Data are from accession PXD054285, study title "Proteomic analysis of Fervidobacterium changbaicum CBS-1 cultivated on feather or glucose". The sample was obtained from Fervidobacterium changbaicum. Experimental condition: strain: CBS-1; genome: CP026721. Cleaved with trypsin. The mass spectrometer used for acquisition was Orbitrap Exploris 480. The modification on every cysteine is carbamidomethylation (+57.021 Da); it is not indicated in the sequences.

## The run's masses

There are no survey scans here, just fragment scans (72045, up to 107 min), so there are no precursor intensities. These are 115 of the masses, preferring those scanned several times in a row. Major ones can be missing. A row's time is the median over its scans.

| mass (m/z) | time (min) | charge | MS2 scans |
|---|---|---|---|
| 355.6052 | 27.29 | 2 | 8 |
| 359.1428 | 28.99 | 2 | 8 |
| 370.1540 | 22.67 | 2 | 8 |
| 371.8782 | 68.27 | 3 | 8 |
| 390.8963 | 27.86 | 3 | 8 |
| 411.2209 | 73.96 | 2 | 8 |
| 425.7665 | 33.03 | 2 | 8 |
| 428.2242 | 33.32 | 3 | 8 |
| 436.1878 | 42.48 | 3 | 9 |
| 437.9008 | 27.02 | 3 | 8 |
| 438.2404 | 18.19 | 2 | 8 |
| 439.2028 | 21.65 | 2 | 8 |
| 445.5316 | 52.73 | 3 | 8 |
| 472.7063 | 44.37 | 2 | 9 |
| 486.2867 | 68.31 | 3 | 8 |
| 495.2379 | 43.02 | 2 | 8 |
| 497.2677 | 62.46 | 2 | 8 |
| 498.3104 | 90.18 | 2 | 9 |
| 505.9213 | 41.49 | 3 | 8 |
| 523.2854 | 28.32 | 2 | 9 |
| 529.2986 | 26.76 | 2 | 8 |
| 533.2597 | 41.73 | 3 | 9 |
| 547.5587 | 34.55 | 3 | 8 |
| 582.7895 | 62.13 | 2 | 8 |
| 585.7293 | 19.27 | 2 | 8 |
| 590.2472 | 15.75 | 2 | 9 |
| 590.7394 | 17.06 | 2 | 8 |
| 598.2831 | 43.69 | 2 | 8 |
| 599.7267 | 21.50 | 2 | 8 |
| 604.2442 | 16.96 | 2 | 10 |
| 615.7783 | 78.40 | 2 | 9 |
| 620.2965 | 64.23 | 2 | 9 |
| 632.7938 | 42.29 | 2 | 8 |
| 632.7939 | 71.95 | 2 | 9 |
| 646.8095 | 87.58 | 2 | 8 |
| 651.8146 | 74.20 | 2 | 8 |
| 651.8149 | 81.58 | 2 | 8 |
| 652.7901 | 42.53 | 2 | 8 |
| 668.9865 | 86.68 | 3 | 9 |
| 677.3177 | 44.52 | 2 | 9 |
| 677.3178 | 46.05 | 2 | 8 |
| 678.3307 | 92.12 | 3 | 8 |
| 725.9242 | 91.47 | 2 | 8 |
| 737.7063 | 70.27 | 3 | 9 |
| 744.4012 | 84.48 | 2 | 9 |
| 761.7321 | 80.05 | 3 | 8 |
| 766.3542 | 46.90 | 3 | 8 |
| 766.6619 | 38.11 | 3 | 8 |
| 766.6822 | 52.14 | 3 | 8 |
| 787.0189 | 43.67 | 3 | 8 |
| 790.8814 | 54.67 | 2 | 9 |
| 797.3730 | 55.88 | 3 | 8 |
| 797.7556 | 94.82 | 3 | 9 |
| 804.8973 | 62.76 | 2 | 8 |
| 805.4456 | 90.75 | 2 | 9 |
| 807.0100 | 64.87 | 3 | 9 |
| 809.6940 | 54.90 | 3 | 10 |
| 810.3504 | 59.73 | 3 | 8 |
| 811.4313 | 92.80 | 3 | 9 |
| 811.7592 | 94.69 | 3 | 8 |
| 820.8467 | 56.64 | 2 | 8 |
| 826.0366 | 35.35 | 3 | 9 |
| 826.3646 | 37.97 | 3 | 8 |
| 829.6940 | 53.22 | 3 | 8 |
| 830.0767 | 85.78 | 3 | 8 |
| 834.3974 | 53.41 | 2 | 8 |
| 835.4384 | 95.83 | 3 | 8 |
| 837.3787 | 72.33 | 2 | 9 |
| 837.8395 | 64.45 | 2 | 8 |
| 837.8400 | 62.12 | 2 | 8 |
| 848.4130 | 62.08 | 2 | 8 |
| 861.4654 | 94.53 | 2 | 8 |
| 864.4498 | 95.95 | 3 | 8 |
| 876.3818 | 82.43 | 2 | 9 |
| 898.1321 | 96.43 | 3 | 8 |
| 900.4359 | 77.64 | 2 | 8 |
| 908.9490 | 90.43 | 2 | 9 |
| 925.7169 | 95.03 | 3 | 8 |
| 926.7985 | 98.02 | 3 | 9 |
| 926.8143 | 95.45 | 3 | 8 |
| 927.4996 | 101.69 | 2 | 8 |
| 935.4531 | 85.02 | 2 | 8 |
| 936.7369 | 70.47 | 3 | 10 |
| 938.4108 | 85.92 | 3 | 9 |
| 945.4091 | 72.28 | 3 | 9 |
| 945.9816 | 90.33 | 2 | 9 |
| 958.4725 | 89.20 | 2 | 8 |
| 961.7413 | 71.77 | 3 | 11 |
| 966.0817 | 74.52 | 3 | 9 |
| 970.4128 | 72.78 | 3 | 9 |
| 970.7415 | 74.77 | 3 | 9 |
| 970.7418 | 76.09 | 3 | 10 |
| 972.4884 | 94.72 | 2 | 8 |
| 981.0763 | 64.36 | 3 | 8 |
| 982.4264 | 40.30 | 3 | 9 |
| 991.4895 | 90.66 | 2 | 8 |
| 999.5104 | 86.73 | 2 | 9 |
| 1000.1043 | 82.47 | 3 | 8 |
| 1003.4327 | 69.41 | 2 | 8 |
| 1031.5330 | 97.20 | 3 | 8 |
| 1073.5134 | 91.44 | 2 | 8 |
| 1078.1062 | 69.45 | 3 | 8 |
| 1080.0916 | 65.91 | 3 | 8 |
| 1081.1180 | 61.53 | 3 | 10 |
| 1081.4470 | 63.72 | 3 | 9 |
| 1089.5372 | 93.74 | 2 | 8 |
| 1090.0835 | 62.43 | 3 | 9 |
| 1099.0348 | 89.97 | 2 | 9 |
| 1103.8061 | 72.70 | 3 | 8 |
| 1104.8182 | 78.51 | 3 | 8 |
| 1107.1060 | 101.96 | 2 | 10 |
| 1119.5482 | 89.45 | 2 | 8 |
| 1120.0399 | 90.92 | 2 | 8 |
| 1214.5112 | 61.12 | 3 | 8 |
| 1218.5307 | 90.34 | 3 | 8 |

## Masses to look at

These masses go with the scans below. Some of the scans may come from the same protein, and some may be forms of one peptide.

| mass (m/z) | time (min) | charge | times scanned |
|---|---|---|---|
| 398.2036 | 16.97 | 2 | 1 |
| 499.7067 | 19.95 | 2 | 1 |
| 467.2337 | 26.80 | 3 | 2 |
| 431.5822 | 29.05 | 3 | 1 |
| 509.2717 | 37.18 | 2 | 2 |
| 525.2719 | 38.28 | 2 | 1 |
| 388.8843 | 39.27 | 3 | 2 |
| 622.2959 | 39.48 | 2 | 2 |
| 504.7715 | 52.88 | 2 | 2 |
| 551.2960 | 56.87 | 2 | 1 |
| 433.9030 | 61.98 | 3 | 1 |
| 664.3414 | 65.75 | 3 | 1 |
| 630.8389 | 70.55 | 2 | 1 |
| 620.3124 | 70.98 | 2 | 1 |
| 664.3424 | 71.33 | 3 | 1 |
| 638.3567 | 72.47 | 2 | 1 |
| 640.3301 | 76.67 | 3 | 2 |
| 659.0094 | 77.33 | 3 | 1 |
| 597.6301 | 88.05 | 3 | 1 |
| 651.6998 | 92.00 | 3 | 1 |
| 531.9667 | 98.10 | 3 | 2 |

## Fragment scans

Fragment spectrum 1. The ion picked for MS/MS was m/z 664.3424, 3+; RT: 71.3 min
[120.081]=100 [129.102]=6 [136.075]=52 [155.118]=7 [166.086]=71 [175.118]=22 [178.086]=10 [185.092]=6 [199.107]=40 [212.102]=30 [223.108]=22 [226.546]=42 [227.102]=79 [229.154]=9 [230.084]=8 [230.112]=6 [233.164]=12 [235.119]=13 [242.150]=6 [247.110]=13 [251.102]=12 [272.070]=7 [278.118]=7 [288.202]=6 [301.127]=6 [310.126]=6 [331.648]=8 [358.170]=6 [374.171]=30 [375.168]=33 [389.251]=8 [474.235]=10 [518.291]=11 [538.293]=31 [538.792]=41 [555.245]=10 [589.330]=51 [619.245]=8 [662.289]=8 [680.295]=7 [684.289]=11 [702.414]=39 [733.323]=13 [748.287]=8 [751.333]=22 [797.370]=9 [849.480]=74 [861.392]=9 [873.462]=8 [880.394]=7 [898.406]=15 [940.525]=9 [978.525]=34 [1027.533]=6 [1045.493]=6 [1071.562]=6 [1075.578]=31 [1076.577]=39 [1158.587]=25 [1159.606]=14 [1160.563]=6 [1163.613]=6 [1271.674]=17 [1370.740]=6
Proposed sequence: VM[Oxidation]PNYVISMSDHTVILR
Confidence in the match: 0.90
Source protein: L-lysine 2,3-aminomutase (ablA, A0ABX5QU99)
Fragment assignments:
imm. Y: 136.075
y1: 175.118
b2: 247.110
y2: 288.202
y8: 940.525
y9: 1071.562
y10: 1158.587
y11: 1271.674
y12: 1370.740
Looks chimeric with: YSPEFIAETIR (2+, m/z 663.34): b2 251.102, y3 389.251, y4 518.291, y5 589.330, y6 702.414, y7 849.480, y8 978.525, y9 1075.578

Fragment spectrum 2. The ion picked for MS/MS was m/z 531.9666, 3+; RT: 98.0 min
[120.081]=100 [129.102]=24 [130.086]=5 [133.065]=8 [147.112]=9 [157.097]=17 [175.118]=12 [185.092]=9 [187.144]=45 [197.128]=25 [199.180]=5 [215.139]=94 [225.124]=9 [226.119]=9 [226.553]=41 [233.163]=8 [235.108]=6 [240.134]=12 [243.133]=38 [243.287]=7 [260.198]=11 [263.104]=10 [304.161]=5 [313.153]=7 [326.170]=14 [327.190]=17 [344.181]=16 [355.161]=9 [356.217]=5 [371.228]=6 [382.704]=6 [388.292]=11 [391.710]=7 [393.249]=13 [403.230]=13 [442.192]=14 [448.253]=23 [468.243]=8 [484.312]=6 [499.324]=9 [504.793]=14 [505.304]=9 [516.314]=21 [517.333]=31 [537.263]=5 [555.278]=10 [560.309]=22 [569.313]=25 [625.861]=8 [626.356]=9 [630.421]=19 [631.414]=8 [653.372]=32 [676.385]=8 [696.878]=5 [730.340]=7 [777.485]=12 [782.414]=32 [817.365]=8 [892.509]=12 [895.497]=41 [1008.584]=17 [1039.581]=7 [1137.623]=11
Proposed sequence: ELTLEILEHIVER
Confidence in the match: 0.99
Source protein: phosphoenolpyruvate carboxykinase (ATP) (CBS1_06525, A0AAE5XC84)
Fragment assignments:
y1: 175.118
a2: 215.139
b2-H2O: 225.124
b2: 243.133
y2: 304.161
b3-H2O: 326.170
y5++: 327.190
b3: 344.181
LEI internal: 356.217
y6-H2O++: 382.704
y6++: 391.710
y3: 403.230
y7++: 448.253
y8++: 504.793
y4: 516.314
y9-H2O++: 560.309
y9++: 569.313
y10++: 625.861
y5: 653.372
y11++: 676.385
y6: 782.414
y7: 895.497
y8: 1008.584
y9: 1137.623
Looks chimeric with: SPQELFDFIEKLK (3+, m/z 531.96): y1 147.112, b2 185.092, y2 260.198, y3 388.292, b4 442.192, y4 517.333, b5 555.278, y5 630.421, y6 777.485, b7 817.365, y7 892.509, y8 1039.581

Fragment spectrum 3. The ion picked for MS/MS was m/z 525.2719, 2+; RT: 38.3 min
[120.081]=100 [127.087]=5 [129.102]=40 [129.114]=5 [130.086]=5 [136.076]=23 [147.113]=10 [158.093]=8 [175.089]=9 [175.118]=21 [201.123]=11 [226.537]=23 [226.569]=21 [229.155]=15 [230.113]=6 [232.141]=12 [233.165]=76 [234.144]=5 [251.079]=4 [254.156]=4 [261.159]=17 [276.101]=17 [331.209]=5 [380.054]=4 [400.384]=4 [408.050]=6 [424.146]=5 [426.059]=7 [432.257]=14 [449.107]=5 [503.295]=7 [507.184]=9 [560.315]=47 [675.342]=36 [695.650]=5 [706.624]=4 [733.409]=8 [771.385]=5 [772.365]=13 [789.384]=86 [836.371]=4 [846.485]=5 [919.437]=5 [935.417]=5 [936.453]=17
Proposed sequence: LFNDGATVGR
Confidence in the match: 0.99
Source protein: phosphoenolpyruvate carboxykinase (ATP) (CBS1_06525, A0AAE5XC84)
Fragment assignments:
imm. F: 120.081
imm. R: 129.114
y1-NH3: 158.093
y1: 175.118
TV internal: 201.123
GAT internal: 230.113
y2: 232.141
a2: 233.165
b2: 261.159
y3: 331.209
y4: 432.257
y5: 503.295
y6: 560.315
y7: 675.342
y8-NH3: 772.365
y8: 789.384
y9: 936.453

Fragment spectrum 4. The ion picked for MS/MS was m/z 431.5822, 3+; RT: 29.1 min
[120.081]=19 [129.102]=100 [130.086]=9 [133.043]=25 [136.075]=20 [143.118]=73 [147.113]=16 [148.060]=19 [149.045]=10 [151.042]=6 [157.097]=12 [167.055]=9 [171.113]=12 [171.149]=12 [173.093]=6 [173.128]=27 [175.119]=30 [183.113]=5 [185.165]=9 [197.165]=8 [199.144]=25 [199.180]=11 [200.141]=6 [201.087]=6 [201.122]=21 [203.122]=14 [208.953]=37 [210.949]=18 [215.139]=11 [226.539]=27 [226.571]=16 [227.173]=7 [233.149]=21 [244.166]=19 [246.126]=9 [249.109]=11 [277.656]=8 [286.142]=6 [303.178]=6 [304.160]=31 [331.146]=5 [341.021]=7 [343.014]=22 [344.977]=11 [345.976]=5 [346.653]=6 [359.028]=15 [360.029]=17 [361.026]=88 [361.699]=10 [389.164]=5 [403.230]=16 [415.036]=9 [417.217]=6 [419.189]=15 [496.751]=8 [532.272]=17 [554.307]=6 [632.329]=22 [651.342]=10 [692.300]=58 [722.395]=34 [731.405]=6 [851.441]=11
Proposed sequence: KISIEPAHLER
Confidence in the match: 0.90
Source protein: L-lysine 2,3-aminomutase (ablA, A0ABX5QU99)
Fragment assignments:
y1: 175.119
y4++: 277.656
y2: 304.160
y6++: 361.699
y7-H2O++: 417.217
y4: 554.307
y6: 722.395
y7: 851.441

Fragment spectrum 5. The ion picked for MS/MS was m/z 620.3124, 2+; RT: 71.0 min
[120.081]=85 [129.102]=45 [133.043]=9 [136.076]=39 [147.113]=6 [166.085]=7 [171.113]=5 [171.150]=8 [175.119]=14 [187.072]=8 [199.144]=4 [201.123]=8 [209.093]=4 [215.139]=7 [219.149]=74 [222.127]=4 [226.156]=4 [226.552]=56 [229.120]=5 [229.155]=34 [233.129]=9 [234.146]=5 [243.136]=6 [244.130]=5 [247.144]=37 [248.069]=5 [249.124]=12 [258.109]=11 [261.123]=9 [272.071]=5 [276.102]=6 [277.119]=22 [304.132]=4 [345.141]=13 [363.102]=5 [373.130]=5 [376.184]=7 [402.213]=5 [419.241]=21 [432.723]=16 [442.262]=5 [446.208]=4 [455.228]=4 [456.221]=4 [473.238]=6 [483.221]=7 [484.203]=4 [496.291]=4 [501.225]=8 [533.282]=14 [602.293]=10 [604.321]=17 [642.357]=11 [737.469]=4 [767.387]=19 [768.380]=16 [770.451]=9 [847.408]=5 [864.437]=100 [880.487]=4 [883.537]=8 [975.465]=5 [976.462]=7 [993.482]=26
Proposed sequence: VFEPYANPFR
Confidence in the match: 0.99
Source protein: phosphoenolpyruvate carboxykinase (ATP) (CBS1_06525, A0AAE5XC84)
Fragment assignments:
imm. F: 120.081
imm. Y: 136.076
y1: 175.119
a2: 219.149
PY-CO internal: 233.129
b2: 247.144
FE-CO internal: 249.124
PY internal: 261.123
FE internal: 277.119
b3: 376.184
y3-NH3: 402.213
y3: 419.241
y7++: 432.723
b4-H2O: 455.228
b4: 473.238
y4: 533.282
y5: 604.321
y6: 767.387
y7-NH3: 847.408
y7: 864.437
y8-H2O: 975.465
y8-NH3: 976.462
y8: 993.482

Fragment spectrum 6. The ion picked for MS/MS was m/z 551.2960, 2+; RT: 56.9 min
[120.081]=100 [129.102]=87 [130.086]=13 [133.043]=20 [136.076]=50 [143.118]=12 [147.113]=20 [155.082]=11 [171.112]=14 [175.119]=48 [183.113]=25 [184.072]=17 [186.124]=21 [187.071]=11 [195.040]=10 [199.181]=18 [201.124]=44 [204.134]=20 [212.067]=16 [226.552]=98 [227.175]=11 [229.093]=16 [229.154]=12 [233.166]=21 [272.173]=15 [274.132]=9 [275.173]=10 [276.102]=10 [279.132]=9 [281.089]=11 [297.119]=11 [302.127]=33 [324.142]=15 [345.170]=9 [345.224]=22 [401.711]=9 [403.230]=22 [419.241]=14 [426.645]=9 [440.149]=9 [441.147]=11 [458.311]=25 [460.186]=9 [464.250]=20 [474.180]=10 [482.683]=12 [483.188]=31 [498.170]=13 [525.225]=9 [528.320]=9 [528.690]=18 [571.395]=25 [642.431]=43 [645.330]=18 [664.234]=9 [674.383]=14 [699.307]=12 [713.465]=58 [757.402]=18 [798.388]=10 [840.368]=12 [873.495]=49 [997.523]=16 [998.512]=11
Proposed sequence: NNCAALLGLR
Confidence in the match: 0.99
Source protein: phosphoenolpyruvate carboxykinase (ATP) (CBS1_06525, A0AAE5XC84)
Fragment assignments:
imm. C(cam): 133.043
y1: 175.119
b2-NH3: 212.067
b2: 229.093
y3: 345.224
y4: 458.311
y5: 571.395
y6: 642.431
y7: 713.465
y8: 873.495

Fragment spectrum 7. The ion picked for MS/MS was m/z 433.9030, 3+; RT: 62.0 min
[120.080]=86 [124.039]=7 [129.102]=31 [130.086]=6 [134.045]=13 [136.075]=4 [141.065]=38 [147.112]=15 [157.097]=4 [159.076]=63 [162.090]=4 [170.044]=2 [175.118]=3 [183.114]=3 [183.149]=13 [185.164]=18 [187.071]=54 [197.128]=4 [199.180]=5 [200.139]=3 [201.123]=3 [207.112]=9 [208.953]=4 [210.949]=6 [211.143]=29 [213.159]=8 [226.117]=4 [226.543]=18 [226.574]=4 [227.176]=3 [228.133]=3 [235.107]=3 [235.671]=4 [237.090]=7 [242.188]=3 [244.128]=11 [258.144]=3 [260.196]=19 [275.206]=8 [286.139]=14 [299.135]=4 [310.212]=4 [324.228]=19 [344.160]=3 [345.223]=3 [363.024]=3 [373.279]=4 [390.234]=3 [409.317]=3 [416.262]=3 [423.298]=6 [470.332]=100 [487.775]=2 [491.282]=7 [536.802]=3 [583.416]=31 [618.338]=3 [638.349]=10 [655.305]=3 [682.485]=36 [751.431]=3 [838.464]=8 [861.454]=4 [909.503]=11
Proposed sequence: FSGVASLFTDKK
Confidence in the match: 0.99
Source protein: L-lysine 2,3-aminomutase (ablA, A0ABX5QU99)
Fragment assignments:
imm. F: 120.080
y1-H2O: 129.102
y1-NH3: 130.086
y1: 147.112
a2: 207.112
SGV-H2O internal: 226.117
GVA internal: 228.133
b2: 235.107
SGV internal: 244.128
VAS internal: 258.144
y2: 275.206
y3: 390.234
y4: 491.282
y5: 638.349
y6: 751.431
y7: 838.464
y8: 909.503

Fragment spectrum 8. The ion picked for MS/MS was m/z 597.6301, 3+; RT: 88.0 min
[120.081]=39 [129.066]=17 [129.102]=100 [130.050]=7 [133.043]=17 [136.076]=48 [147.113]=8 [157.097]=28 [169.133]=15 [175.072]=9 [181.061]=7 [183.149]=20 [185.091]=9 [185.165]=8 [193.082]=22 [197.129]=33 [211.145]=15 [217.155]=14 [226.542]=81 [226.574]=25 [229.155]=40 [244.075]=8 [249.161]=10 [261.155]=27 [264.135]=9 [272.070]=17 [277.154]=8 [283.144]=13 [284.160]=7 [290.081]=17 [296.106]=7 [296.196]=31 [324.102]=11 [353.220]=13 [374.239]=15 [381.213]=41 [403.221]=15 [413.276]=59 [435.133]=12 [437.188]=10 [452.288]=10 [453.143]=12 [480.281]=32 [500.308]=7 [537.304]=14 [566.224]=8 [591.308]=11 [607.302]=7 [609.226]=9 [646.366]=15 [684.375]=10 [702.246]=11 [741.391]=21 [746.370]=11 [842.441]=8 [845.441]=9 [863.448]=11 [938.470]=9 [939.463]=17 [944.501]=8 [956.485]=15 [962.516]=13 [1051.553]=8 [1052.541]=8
Proposed sequence: GVECYIINTGFYLNK
Confidence in the match: 0.99
Source protein: phosphoenolpyruvate carboxykinase (ATP) (CBS1_06525, A0AAE5XC84)
Fragment assignments:
imm. F: 120.081
a2: 129.102
imm. C(cam): 133.043
imm. Y: 136.076
y1: 147.113
b2: 157.097
y2: 261.155
y3: 374.239
ECY-H2O internal: 435.133
CYI internal: 437.188
ECY internal: 453.143
y4: 537.304
ECYI internal: 566.224
b5: 609.226
y5: 684.375
y6: 741.391
y7: 842.441
y8-H2O: 938.470
y8-NH3: 939.463
y8: 956.485
y9-H2O: 1051.553
y9-NH3: 1052.541

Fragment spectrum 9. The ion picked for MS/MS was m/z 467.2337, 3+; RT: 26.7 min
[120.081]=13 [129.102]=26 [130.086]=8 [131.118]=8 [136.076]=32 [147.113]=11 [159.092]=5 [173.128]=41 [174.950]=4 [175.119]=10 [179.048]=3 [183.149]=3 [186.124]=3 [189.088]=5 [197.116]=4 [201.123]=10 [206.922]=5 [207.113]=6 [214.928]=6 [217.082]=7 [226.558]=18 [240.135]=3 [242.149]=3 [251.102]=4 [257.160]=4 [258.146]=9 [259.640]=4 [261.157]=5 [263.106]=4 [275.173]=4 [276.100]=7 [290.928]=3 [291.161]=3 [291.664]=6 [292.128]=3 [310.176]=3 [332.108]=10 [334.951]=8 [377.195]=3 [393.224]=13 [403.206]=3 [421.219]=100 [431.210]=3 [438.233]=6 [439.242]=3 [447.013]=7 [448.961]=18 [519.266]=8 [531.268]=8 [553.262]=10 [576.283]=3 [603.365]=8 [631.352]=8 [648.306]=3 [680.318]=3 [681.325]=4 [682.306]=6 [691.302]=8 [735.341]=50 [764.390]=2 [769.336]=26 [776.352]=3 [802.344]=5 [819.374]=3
Proposed sequence: RTYPLSEDYQK
Confidence in the match: 0.99
Source protein: phosphoenolpyruvate carboxykinase (ATP) (CBS1_06525, A0AAE5XC84)
Fragment assignments:
y1-H2O: 129.102
y1-NH3: 130.086
imm. Y: 136.076
y1: 147.113
y2-H2O: 257.160
y2-NH3: 258.146
b4++: 259.640
y2: 275.173
SED internal: 332.108
a3: 393.224
b3-H2O: 403.206
b3: 421.219
y3: 438.233
y4: 553.262
a5: 603.365
b5: 631.352
y5: 682.306
y6: 769.336

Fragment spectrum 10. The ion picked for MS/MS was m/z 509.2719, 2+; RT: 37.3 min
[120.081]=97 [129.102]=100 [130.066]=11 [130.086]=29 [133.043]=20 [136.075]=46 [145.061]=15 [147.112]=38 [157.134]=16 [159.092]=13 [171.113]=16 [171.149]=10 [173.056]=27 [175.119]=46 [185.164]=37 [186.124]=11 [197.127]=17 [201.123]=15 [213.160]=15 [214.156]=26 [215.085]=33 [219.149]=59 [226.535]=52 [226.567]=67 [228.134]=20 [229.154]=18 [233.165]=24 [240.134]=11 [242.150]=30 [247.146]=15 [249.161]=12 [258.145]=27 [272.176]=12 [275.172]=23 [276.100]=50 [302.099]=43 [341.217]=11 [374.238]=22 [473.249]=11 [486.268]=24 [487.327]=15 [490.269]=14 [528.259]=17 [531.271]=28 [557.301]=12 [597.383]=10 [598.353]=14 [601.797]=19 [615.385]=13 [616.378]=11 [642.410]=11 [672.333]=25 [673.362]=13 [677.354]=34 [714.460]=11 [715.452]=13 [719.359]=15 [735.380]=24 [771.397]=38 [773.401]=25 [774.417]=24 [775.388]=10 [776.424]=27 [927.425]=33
Proposed sequence: FVVDAPAGGGK
Confidence in the match: 0.90
Source protein: L-lysine 2,3-aminomutase (ablA, A0ABX5QU99)
Fragment assignments:
imm. F: 120.081
y1-H2O: 129.102
y1-NH3: 130.086
y1: 147.112
y2-H2O: 186.124
a2: 219.149
APA internal: 240.134
b2: 247.146
y6: 486.268
y7: 557.301
y8: 672.333
y9: 771.397

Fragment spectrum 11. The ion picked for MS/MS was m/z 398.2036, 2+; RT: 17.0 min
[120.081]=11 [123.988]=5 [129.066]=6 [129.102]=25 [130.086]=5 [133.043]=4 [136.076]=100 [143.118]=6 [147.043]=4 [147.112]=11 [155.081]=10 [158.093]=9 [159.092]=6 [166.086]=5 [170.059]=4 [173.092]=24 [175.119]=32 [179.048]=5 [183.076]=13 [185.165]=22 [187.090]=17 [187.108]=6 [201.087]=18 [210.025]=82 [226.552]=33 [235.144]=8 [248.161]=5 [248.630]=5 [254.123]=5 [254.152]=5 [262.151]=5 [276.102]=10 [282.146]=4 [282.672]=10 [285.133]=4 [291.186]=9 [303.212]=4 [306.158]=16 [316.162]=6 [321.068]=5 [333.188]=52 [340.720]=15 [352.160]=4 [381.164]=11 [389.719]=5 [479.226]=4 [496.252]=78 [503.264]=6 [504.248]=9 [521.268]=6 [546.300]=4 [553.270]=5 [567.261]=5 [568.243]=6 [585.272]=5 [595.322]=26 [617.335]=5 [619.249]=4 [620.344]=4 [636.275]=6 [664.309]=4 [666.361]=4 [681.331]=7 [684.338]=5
Proposed sequence: EAVYGTR
Confidence in the match: 0.98
Source protein: phosphoenolpyruvate carboxykinase (ATP) (CBS1_06525, A0AAE5XC84)
Fragment assignments:
imm. Y: 136.076
y1-NH3: 158.093
a2: 173.092
y1: 175.119
b2-H2O: 183.076
b2: 201.087
y4++: 248.630
b3-H2O: 282.146
y3-NH3: 316.162
y3: 333.188
y4-NH3: 479.226
y4: 496.252
y5: 595.322
y6: 666.361

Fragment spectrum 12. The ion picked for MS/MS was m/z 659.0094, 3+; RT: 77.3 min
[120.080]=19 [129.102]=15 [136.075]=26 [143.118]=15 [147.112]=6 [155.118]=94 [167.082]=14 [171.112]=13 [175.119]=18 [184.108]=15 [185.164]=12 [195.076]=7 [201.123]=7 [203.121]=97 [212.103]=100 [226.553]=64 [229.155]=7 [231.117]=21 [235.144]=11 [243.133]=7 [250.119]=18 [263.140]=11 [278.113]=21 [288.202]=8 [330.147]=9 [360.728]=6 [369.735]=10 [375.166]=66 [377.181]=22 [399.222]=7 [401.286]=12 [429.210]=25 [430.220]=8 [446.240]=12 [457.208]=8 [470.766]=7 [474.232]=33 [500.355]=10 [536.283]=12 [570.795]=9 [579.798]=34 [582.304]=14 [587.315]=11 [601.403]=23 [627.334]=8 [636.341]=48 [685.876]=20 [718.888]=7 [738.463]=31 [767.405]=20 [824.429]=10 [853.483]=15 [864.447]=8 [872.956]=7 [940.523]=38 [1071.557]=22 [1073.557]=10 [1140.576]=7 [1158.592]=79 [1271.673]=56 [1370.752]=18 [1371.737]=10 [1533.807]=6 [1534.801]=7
Relative to scan 1, the neutral mass is about 16.00 Da lighter. Shared peaks include scan 1's y1, y2, y8, y9, y10, y11 and y12. Shifted by that mass: scan 1's b2 to 231.117.
Proposed sequence: VMPNYVISMSDHTVILR
Confidence in the match: 0.99
Source protein: L-lysine 2,3-aminomutase (ablA, A0ABX5QU99)
Fragment assignments:
imm. Y: 136.075
y1: 175.119
PN-CO internal: 184.108
IS internal: 201.123
a2: 203.121
PN internal: 212.103
b2: 231.117
YV-CO internal: 235.144
NY-CO internal: 250.119
YV internal: 263.140
NY internal: 278.113
y2: 288.202
y6-H2O++: 360.728
y6++: 369.735
PNY internal: 375.166
NYV internal: 377.181
y3: 401.286
y8++: 470.766
PNYV internal: 474.232
y4: 500.355
y9++: 536.283
y10-H2O++: 570.795
y10++: 579.798
y15+++: 582.304
PNYVI internal: 587.315
y5: 601.403
y11-H2O++: 627.334
y11++: 636.341
y12++: 685.876
y6: 738.463
y13++: 767.405
y14++: 824.429
y7: 853.483
y15-NH3++: 864.447
y15++: 872.956
y8: 940.523
y9: 1071.557
y10-H2O: 1140.576
y10: 1158.592
y11: 1271.673
y12: 1370.752
y13: 1533.807
y13 isotope: 1534.801

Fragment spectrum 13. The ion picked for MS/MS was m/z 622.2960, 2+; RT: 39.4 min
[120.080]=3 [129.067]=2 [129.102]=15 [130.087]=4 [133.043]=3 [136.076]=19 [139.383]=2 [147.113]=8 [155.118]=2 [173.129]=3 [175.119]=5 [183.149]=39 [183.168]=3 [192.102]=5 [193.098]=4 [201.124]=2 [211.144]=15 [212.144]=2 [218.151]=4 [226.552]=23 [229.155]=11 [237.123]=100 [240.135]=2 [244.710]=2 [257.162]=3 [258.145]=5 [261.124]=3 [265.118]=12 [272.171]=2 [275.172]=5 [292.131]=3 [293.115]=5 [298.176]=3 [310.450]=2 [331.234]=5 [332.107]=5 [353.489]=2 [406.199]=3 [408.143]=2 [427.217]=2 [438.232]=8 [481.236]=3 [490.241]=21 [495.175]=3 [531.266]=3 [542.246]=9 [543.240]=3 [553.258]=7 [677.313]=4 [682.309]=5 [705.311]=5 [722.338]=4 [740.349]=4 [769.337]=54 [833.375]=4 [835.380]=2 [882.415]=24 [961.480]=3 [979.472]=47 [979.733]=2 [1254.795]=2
Against scan 9, the neutral mass is about 156.10 Da lighter. Recurring here: scan 9's y1, y2, y3, y4, y5 and y6. Moved by the same mass: scan 9's b3 to 265.118 (b2 here).
Proposed sequence: TYPLSEDYQK
Confidence in the match: 0.99
Source protein: phosphoenolpyruvate carboxykinase (ATP) (CBS1_06525, A0AAE5XC84)
Fragment assignments:
y1-H2O: 129.102
y1-NH3: 130.087
imm. Y: 136.076
y1: 147.113
LS-CO internal: 173.129
PL-CO internal: 183.149
LS internal: 201.124
PL internal: 211.144
a2: 237.123
y2-H2O: 257.162
y2-NH3: 258.145
YP internal: 261.124
b2: 265.118
y2: 275.172
YQ internal: 292.131
PLS internal: 298.176
SED internal: 332.107
EDY internal: 408.143
PLSE internal: 427.217
y3: 438.232
y8-H2O++: 481.236
y8++: 490.241
SEDY internal: 495.175
PLSED internal: 542.246
y4: 553.258
y5: 682.309
PLSEDY internal: 705.311
y6: 769.337
y7: 882.415
y8: 979.472

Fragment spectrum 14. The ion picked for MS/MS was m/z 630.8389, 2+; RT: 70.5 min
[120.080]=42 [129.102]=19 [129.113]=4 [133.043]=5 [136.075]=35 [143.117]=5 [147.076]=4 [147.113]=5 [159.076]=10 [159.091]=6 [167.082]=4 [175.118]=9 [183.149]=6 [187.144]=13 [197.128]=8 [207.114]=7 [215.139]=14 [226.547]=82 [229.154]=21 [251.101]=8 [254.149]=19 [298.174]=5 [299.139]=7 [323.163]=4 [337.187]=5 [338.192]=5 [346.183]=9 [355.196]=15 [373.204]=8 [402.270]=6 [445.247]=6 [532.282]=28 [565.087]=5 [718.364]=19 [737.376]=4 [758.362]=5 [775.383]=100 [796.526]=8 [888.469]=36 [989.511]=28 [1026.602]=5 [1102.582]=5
Proposed sequence: GTLTLGWSVGNR
Confidence in the match: 0.99
Source protein: phosphoenolpyruvate carboxykinase (ATP) (CBS1_06525, A0AAE5XC84)
Fragment assignments:
imm. R: 129.113
b2: 159.076
imm. W: 159.091
y1: 175.118
TL-CO internal: 187.144
TL-H2O internal: 197.128
TL internal: 215.139
b3-H2O: 254.149
y3: 346.183
b4-H2O: 355.196
b4: 373.204
y4: 445.247
y5: 532.282
y6: 718.364
y7-NH3: 758.362
y7: 775.383
y8: 888.469
y9: 989.511
y10: 1102.582

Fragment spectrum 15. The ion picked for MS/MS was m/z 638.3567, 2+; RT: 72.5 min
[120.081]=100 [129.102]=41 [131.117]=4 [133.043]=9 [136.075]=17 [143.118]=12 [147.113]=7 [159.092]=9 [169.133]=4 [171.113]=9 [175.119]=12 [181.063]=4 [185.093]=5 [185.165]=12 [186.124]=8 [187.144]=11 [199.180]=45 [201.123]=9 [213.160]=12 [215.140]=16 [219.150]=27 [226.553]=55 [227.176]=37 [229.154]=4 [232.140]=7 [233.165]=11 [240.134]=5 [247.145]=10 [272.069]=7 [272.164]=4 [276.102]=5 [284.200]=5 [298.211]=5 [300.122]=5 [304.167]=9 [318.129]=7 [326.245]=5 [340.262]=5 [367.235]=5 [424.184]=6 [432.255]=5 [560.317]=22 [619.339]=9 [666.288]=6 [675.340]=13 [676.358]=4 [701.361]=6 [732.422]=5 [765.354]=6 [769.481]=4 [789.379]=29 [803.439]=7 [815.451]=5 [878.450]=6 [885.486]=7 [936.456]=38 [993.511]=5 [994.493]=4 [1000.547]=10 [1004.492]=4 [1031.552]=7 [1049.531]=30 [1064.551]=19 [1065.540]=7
Compared with scan 3, this peptide measures about 226.17 Da heavier. The peaks in common include scan 3's y1, y2, y4, y6, y7, y8 and y9.
Proposed sequence: ILLFNDGATVGR
Confidence in the match: 0.99
Source protein: phosphoenolpyruvate carboxykinase (ATP) (CBS1_06525, A0AAE5XC84)
Fragment assignments:
imm. F: 120.081
y1: 175.119
a2: 199.180
TV internal: 201.123
b2: 227.176
y2: 232.140
b3: 340.262
y4: 432.255
y6: 560.317
y7: 675.340
y8: 789.379
y9: 936.456
y10: 1049.531

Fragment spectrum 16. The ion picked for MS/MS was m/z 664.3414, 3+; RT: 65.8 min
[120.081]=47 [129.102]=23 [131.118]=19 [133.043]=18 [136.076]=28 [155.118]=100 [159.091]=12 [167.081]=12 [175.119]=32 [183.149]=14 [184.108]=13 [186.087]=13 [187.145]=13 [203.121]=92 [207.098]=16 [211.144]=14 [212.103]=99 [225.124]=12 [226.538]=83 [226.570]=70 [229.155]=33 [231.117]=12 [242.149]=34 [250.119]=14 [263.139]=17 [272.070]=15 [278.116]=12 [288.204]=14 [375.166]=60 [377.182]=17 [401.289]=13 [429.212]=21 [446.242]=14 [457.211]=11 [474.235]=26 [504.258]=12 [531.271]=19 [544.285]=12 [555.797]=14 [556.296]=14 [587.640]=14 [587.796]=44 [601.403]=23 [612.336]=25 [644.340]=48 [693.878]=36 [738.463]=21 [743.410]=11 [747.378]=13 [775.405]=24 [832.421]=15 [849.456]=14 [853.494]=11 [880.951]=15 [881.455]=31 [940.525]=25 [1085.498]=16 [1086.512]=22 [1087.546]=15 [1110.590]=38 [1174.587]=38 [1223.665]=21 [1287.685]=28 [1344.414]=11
Same precursor as scan 1, but 6 min earlier. A modification may sit on another residue here, which would move the fragments between the two sites. Shared peaks include that scan's y1, y2 and y8.
Proposed sequence: VMPNYVISM[Oxidation]SDHTVILR
Confidence in the match: 0.99
Source protein: L-lysine 2,3-aminomutase (ablA, A0ABX5QU99)
Fragment assignments:
imm. Y: 136.076
y1: 175.119
a2: 203.121
b2: 231.117
y2: 288.204
PNY internal: 375.166
NYV internal: 377.182
y3: 401.289
PNYV internal: 474.235
y9++: 544.285
y10-CH4SO++: 555.797
y10-CH4SO++ isotope: 556.296
y15+++: 587.640
y10++: 587.796
y5: 601.403
y11++: 644.340
y12++: 693.878
y6: 738.463
y13-CH4SO++: 743.410
y13++: 775.405
y14++: 832.421
y7: 853.494
y15++: 880.951
y15++ isotope: 881.455
y8: 940.525
y9: 1087.546
y10-CH4SO: 1110.590
y10: 1174.587
y11: 1287.685

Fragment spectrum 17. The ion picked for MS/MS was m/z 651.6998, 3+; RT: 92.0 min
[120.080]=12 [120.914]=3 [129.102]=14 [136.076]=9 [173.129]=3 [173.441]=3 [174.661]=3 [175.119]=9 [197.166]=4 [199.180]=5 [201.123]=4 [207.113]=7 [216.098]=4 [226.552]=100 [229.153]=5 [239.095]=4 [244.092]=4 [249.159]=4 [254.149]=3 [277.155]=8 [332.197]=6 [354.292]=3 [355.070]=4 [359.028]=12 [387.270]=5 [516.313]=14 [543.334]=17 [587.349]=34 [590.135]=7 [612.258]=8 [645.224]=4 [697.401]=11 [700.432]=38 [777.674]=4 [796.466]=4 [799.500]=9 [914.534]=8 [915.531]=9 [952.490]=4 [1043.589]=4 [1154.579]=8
Proposed sequence: KIIGMPGVNEDVLAEVLR
Confidence in the match: 0.99
Source protein: phosphoenolpyruvate carboxykinase (ATP) (CBS1_06525, A0AAE5XC84)
Fragment assignments:
y1: 175.119
PGV internal: 254.149
y3: 387.270
y4: 516.313
b5: 543.334
y5: 587.349
PGVNED internal: 612.258
b7: 697.401
y6: 700.432
b8: 796.466
y7: 799.500
y8: 914.534
y8 isotope: 915.531
y9: 1043.589
b11: 1154.579

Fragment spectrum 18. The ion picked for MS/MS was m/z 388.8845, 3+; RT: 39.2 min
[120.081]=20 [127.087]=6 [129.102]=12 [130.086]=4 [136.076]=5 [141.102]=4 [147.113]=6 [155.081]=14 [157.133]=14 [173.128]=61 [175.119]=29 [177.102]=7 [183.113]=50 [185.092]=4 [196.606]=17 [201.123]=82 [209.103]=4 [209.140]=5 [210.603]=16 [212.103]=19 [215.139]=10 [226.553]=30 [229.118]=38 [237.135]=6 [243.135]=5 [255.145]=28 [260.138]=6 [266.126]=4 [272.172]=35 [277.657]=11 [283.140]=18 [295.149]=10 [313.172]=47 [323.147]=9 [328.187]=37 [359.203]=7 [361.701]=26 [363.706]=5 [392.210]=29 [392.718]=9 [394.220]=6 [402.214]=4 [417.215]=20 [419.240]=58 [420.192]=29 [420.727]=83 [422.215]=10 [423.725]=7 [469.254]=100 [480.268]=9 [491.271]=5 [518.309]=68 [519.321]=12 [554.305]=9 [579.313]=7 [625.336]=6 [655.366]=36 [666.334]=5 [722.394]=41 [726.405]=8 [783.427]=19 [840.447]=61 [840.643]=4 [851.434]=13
Compared with scan 4, the neutral mass is about 128.09 Da lighter. Shared peaks include that scan's y1, y4, y4++, y6, y6++ and y7.
Proposed sequence: ISIEPAHLER
Confidence in the match: 0.99
Source protein: L-lysine 2,3-aminomutase (ablA, A0ABX5QU99)
Fragment assignments:
a2: 173.128
y1: 175.119
b2-H2O: 183.113
b2: 201.123
y4++: 277.657
y5++: 313.172
y6++: 361.701
y7-H2O++: 417.215
PAHL internal: 419.240
y4: 554.305
y5: 625.336
y6: 722.394
y7: 851.434

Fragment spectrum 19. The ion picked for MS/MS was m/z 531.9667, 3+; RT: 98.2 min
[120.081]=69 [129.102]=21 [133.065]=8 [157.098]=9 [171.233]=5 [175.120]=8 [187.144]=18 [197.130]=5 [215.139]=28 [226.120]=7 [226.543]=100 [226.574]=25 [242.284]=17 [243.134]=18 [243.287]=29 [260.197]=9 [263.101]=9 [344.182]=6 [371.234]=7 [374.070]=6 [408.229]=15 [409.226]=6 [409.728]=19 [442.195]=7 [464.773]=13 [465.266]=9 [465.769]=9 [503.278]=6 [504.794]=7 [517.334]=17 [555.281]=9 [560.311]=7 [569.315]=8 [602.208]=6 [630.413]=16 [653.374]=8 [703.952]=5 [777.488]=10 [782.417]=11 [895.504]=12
Same precursor as scan 2 and at about the same time. Shared peaks include that scan's b2, b3, y1, y5, y6, y7, y8++ and y9++.
Proposed sequence: ELTLEILEHIVER
Confidence in the match: 0.99
Source protein: phosphoenolpyruvate carboxykinase (ATP) (CBS1_06525, A0AAE5XC84)
Fragment assignments:
y1: 175.120
a2: 215.139
b2: 243.134
b3: 344.182
y8++: 504.794
y9-H2O++: 560.311
y9++: 569.315
y5: 653.374
y6: 782.417
y7: 895.504
Looks chimeric with: SPQELFDFIEKLK (3+, m/z 531.96): y2 260.197, b4 442.195, y4 517.334, b5 555.281, y6 777.488

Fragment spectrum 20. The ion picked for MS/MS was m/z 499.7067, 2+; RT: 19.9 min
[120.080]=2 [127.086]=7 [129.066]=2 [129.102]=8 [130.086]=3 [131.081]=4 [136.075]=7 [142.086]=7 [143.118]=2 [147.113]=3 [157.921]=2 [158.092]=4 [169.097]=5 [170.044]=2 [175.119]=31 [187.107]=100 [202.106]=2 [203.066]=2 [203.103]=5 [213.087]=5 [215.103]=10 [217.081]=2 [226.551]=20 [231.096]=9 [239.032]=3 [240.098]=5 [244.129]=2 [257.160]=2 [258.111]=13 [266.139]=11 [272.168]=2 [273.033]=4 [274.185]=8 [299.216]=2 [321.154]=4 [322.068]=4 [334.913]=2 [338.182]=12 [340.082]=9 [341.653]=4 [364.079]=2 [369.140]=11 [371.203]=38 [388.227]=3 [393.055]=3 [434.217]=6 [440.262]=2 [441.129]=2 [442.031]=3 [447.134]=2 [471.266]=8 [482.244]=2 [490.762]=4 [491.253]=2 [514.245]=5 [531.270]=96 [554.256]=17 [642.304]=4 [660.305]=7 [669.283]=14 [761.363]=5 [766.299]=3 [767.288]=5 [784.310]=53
Proposed sequence: DVDDSEYR
Confidence in the match: 0.99
Source protein: L-lysine 2,3-aminomutase (ablA, A0ABX5QU99)
Fragment assignments:
imm. Y: 136.075
y1-NH3: 158.092
y1: 175.119
a2: 187.107
DS internal: 203.066
b2: 215.103
SE internal: 217.081
y2-NH3: 321.154
y2: 338.182
DDSE internal: 447.134
y4: 554.256
y5: 669.283
y6-H2O: 766.299
y6-NH3: 767.288
y6: 784.310

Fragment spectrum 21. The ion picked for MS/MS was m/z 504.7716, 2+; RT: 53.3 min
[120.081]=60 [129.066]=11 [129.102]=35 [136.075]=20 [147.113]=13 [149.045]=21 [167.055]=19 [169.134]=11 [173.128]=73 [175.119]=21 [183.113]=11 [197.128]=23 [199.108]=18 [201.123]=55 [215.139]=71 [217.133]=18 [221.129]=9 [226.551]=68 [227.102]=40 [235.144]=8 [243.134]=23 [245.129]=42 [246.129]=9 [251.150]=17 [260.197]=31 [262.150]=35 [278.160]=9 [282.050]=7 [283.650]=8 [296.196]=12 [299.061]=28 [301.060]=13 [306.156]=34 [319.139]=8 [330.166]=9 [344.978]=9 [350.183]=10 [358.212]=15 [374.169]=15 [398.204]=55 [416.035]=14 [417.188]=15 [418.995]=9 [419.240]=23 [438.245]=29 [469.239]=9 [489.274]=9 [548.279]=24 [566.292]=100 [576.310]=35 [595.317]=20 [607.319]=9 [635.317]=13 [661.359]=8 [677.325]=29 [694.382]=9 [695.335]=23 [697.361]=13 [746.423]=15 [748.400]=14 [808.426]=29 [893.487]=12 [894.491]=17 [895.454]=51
Compared with scan 18, the neutral mass is about 156.10 Da lighter. The peaks in common include scan 18's b2. Moved by the same mass, divided by the ion's charge: scan 18's y4 to 398.204 (y3 here), y5 to 469.239 (y4 here), y6 to 566.292 (y5 here), y6++ to 283.650 (y5++ here), y7 to 695.335 (y6 here).
Proposed sequence: ISIEPAHLE
Confidence in the match: 0.99
Source protein: L-lysine 2,3-aminomutase (ablA, A0ABX5QU99)
Fragment assignments:
a2: 173.128
b2-H2O: 183.113
b2: 201.123
y2-H2O: 243.134
y5++: 283.650
b3-H2O: 296.196
PAH internal: 306.156
SIE internal: 330.166
y3: 398.204
PAHL internal: 419.240
y4: 469.239
y5-H2O: 548.279
y5: 566.292
y6-H2O: 677.325
y6: 695.335
b7: 748.400
y7: 808.426
y8: 895.454

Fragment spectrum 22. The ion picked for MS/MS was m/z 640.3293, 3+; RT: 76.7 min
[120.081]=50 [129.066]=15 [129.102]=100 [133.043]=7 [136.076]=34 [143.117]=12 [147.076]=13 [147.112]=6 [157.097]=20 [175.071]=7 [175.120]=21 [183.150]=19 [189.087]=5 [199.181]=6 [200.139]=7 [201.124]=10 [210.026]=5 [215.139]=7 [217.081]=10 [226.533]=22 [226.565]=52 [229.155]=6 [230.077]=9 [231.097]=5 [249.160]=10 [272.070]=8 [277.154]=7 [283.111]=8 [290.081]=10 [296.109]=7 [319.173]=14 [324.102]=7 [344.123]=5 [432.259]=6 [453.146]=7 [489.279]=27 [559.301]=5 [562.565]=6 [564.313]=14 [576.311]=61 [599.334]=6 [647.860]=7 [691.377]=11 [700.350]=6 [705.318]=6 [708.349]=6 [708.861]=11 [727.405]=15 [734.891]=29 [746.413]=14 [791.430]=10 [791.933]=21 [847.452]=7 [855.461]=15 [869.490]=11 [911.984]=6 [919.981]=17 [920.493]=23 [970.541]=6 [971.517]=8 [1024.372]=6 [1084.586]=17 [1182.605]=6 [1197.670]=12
Against scan 8, the neutral mass is about 128.10 Da heavier. The peaks in common include that scan's b2 and y1. Moved by the same mass: that scan's y6 to 869.490 (y7 here), y7 to 970.541 (y8 here), y8 to 1084.586 (y9 here).
Proposed sequence: GVECYIINTGFYLNKK
Confidence in the match: 0.90
Source protein: phosphoenolpyruvate carboxykinase (ATP) (CBS1_06525, A0AAE5XC84)
Fragment assignments:
imm. F: 120.081
a2: 129.102
imm. C(cam): 133.043
imm. Y: 136.076
y1: 147.112
b2: 157.097
ECY internal: 453.146
y10++: 599.334
y7: 869.490
y8: 970.541
y9: 1084.586
y10: 1197.670

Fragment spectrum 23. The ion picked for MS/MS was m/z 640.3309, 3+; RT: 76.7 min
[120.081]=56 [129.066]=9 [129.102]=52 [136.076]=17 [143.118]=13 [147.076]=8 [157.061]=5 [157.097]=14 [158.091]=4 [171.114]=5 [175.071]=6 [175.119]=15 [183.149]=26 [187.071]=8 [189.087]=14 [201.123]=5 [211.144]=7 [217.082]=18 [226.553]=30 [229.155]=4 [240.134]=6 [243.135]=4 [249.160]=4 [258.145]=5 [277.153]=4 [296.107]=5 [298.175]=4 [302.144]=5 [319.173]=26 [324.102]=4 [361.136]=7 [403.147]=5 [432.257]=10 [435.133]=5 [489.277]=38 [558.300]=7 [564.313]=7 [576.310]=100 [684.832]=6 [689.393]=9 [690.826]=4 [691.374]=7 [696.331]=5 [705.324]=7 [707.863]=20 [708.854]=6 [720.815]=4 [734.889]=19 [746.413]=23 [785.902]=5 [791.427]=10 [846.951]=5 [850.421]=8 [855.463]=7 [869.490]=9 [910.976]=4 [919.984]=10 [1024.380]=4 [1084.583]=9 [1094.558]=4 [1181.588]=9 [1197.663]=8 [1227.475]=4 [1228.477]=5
The same precursor as scan 22 and at about the same time. Recurring here: scan 22's b2, y7, y9 and y10.
Proposed sequence: GVECYIINTGFYLNKK
Confidence in the match: 0.90
Source protein: phosphoenolpyruvate carboxykinase (ATP) (CBS1_06525, A0AAE5XC84)
Fragment assignments:
imm. F: 120.081
a2: 129.102
imm. Y: 136.076
b2: 157.097
a3: 258.145
y7: 869.490
y9: 1084.583
y10: 1197.663

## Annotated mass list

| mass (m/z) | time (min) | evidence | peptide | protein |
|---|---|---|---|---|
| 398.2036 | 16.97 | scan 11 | EAVYGTR | phosphoenolpyruvate carboxykinase (ATP) (A0AAE5XC84) |
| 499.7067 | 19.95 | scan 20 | DVDDSEYR | ablA |
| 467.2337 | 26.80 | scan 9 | RTYPLSEDYQK | phosphoenolpyruvate carboxykinase (ATP) (A0AAE5XC84) |
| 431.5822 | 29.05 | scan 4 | KISIEPAHLER | ablA |
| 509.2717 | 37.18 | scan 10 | FVVDAPAGGGK | ablA |
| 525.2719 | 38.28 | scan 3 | LFNDGATVGR | phosphoenolpyruvate carboxykinase (ATP) (A0AAE5XC84) |
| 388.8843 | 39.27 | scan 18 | ISIEPAHLER | ablA |
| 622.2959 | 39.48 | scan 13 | TYPLSEDYQK | phosphoenolpyruvate carboxykinase (ATP) (A0AAE5XC84) |
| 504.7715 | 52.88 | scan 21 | ISIEPAHLE | ablA |
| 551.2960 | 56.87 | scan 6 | NNCAALLGLR | phosphoenolpyruvate carboxykinase (ATP) (A0AAE5XC84) |
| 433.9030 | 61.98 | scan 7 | FSGVASLFTDKK | ablA |
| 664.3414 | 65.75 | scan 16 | VMPNYVISM[Oxidation]SDHTVILR | ablA |
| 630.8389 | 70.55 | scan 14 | GTLTLGWSVGNR | phosphoenolpyruvate carboxykinase (ATP) (A0AAE5XC84) |
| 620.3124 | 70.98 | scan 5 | VFEPYANPFR | phosphoenolpyruvate carboxykinase (ATP) (A0AAE5XC84) |
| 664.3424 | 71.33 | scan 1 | VM[Oxidation]PNYVISMSDHTVILR | ablA |
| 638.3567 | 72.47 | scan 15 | ILLFNDGATVGR | phosphoenolpyruvate carboxykinase (ATP) (A0AAE5XC84) |
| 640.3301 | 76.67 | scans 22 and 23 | GVECYIINTGFYLNKK | phosphoenolpyruvate carboxykinase (ATP) (A0AAE5XC84) |
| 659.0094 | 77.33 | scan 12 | VMPNYVISMSDHTVILR | ablA |
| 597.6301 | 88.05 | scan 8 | GVECYIINTGFYLNK | phosphoenolpyruvate carboxykinase (ATP) (A0AAE5XC84) |
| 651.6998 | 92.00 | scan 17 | KIIGMPGVNEDVLAEVLR | phosphoenolpyruvate carboxykinase (ATP) (A0AAE5XC84) |
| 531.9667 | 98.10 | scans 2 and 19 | ELTLEILEHIVER | phosphoenolpyruvate carboxykinase (ATP) (A0AAE5XC84) |

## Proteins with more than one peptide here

- Scans 1, 4, 7, 10, 12, 16, 18, 20 and 21: 7 peptides of L-lysine 2,3-aminomutase (ablA, A0ABX5QU99). These scans cover residues 329-339, 342-358, 376-383 and 388-409 of its 427 residues.
- Scans 2, 3, 5, 6, 8, 9, 11, 13, 14, 15, 17, 19, 22 and 23: 12 peptides of phosphoenolpyruvate carboxykinase (ATP) (CBS1_06525, A0AAE5XC84). These scans cover residues 73-84, 90-114, 200-209, 217-228, 414-433, 441-456 and 460-472 of its 543 residues.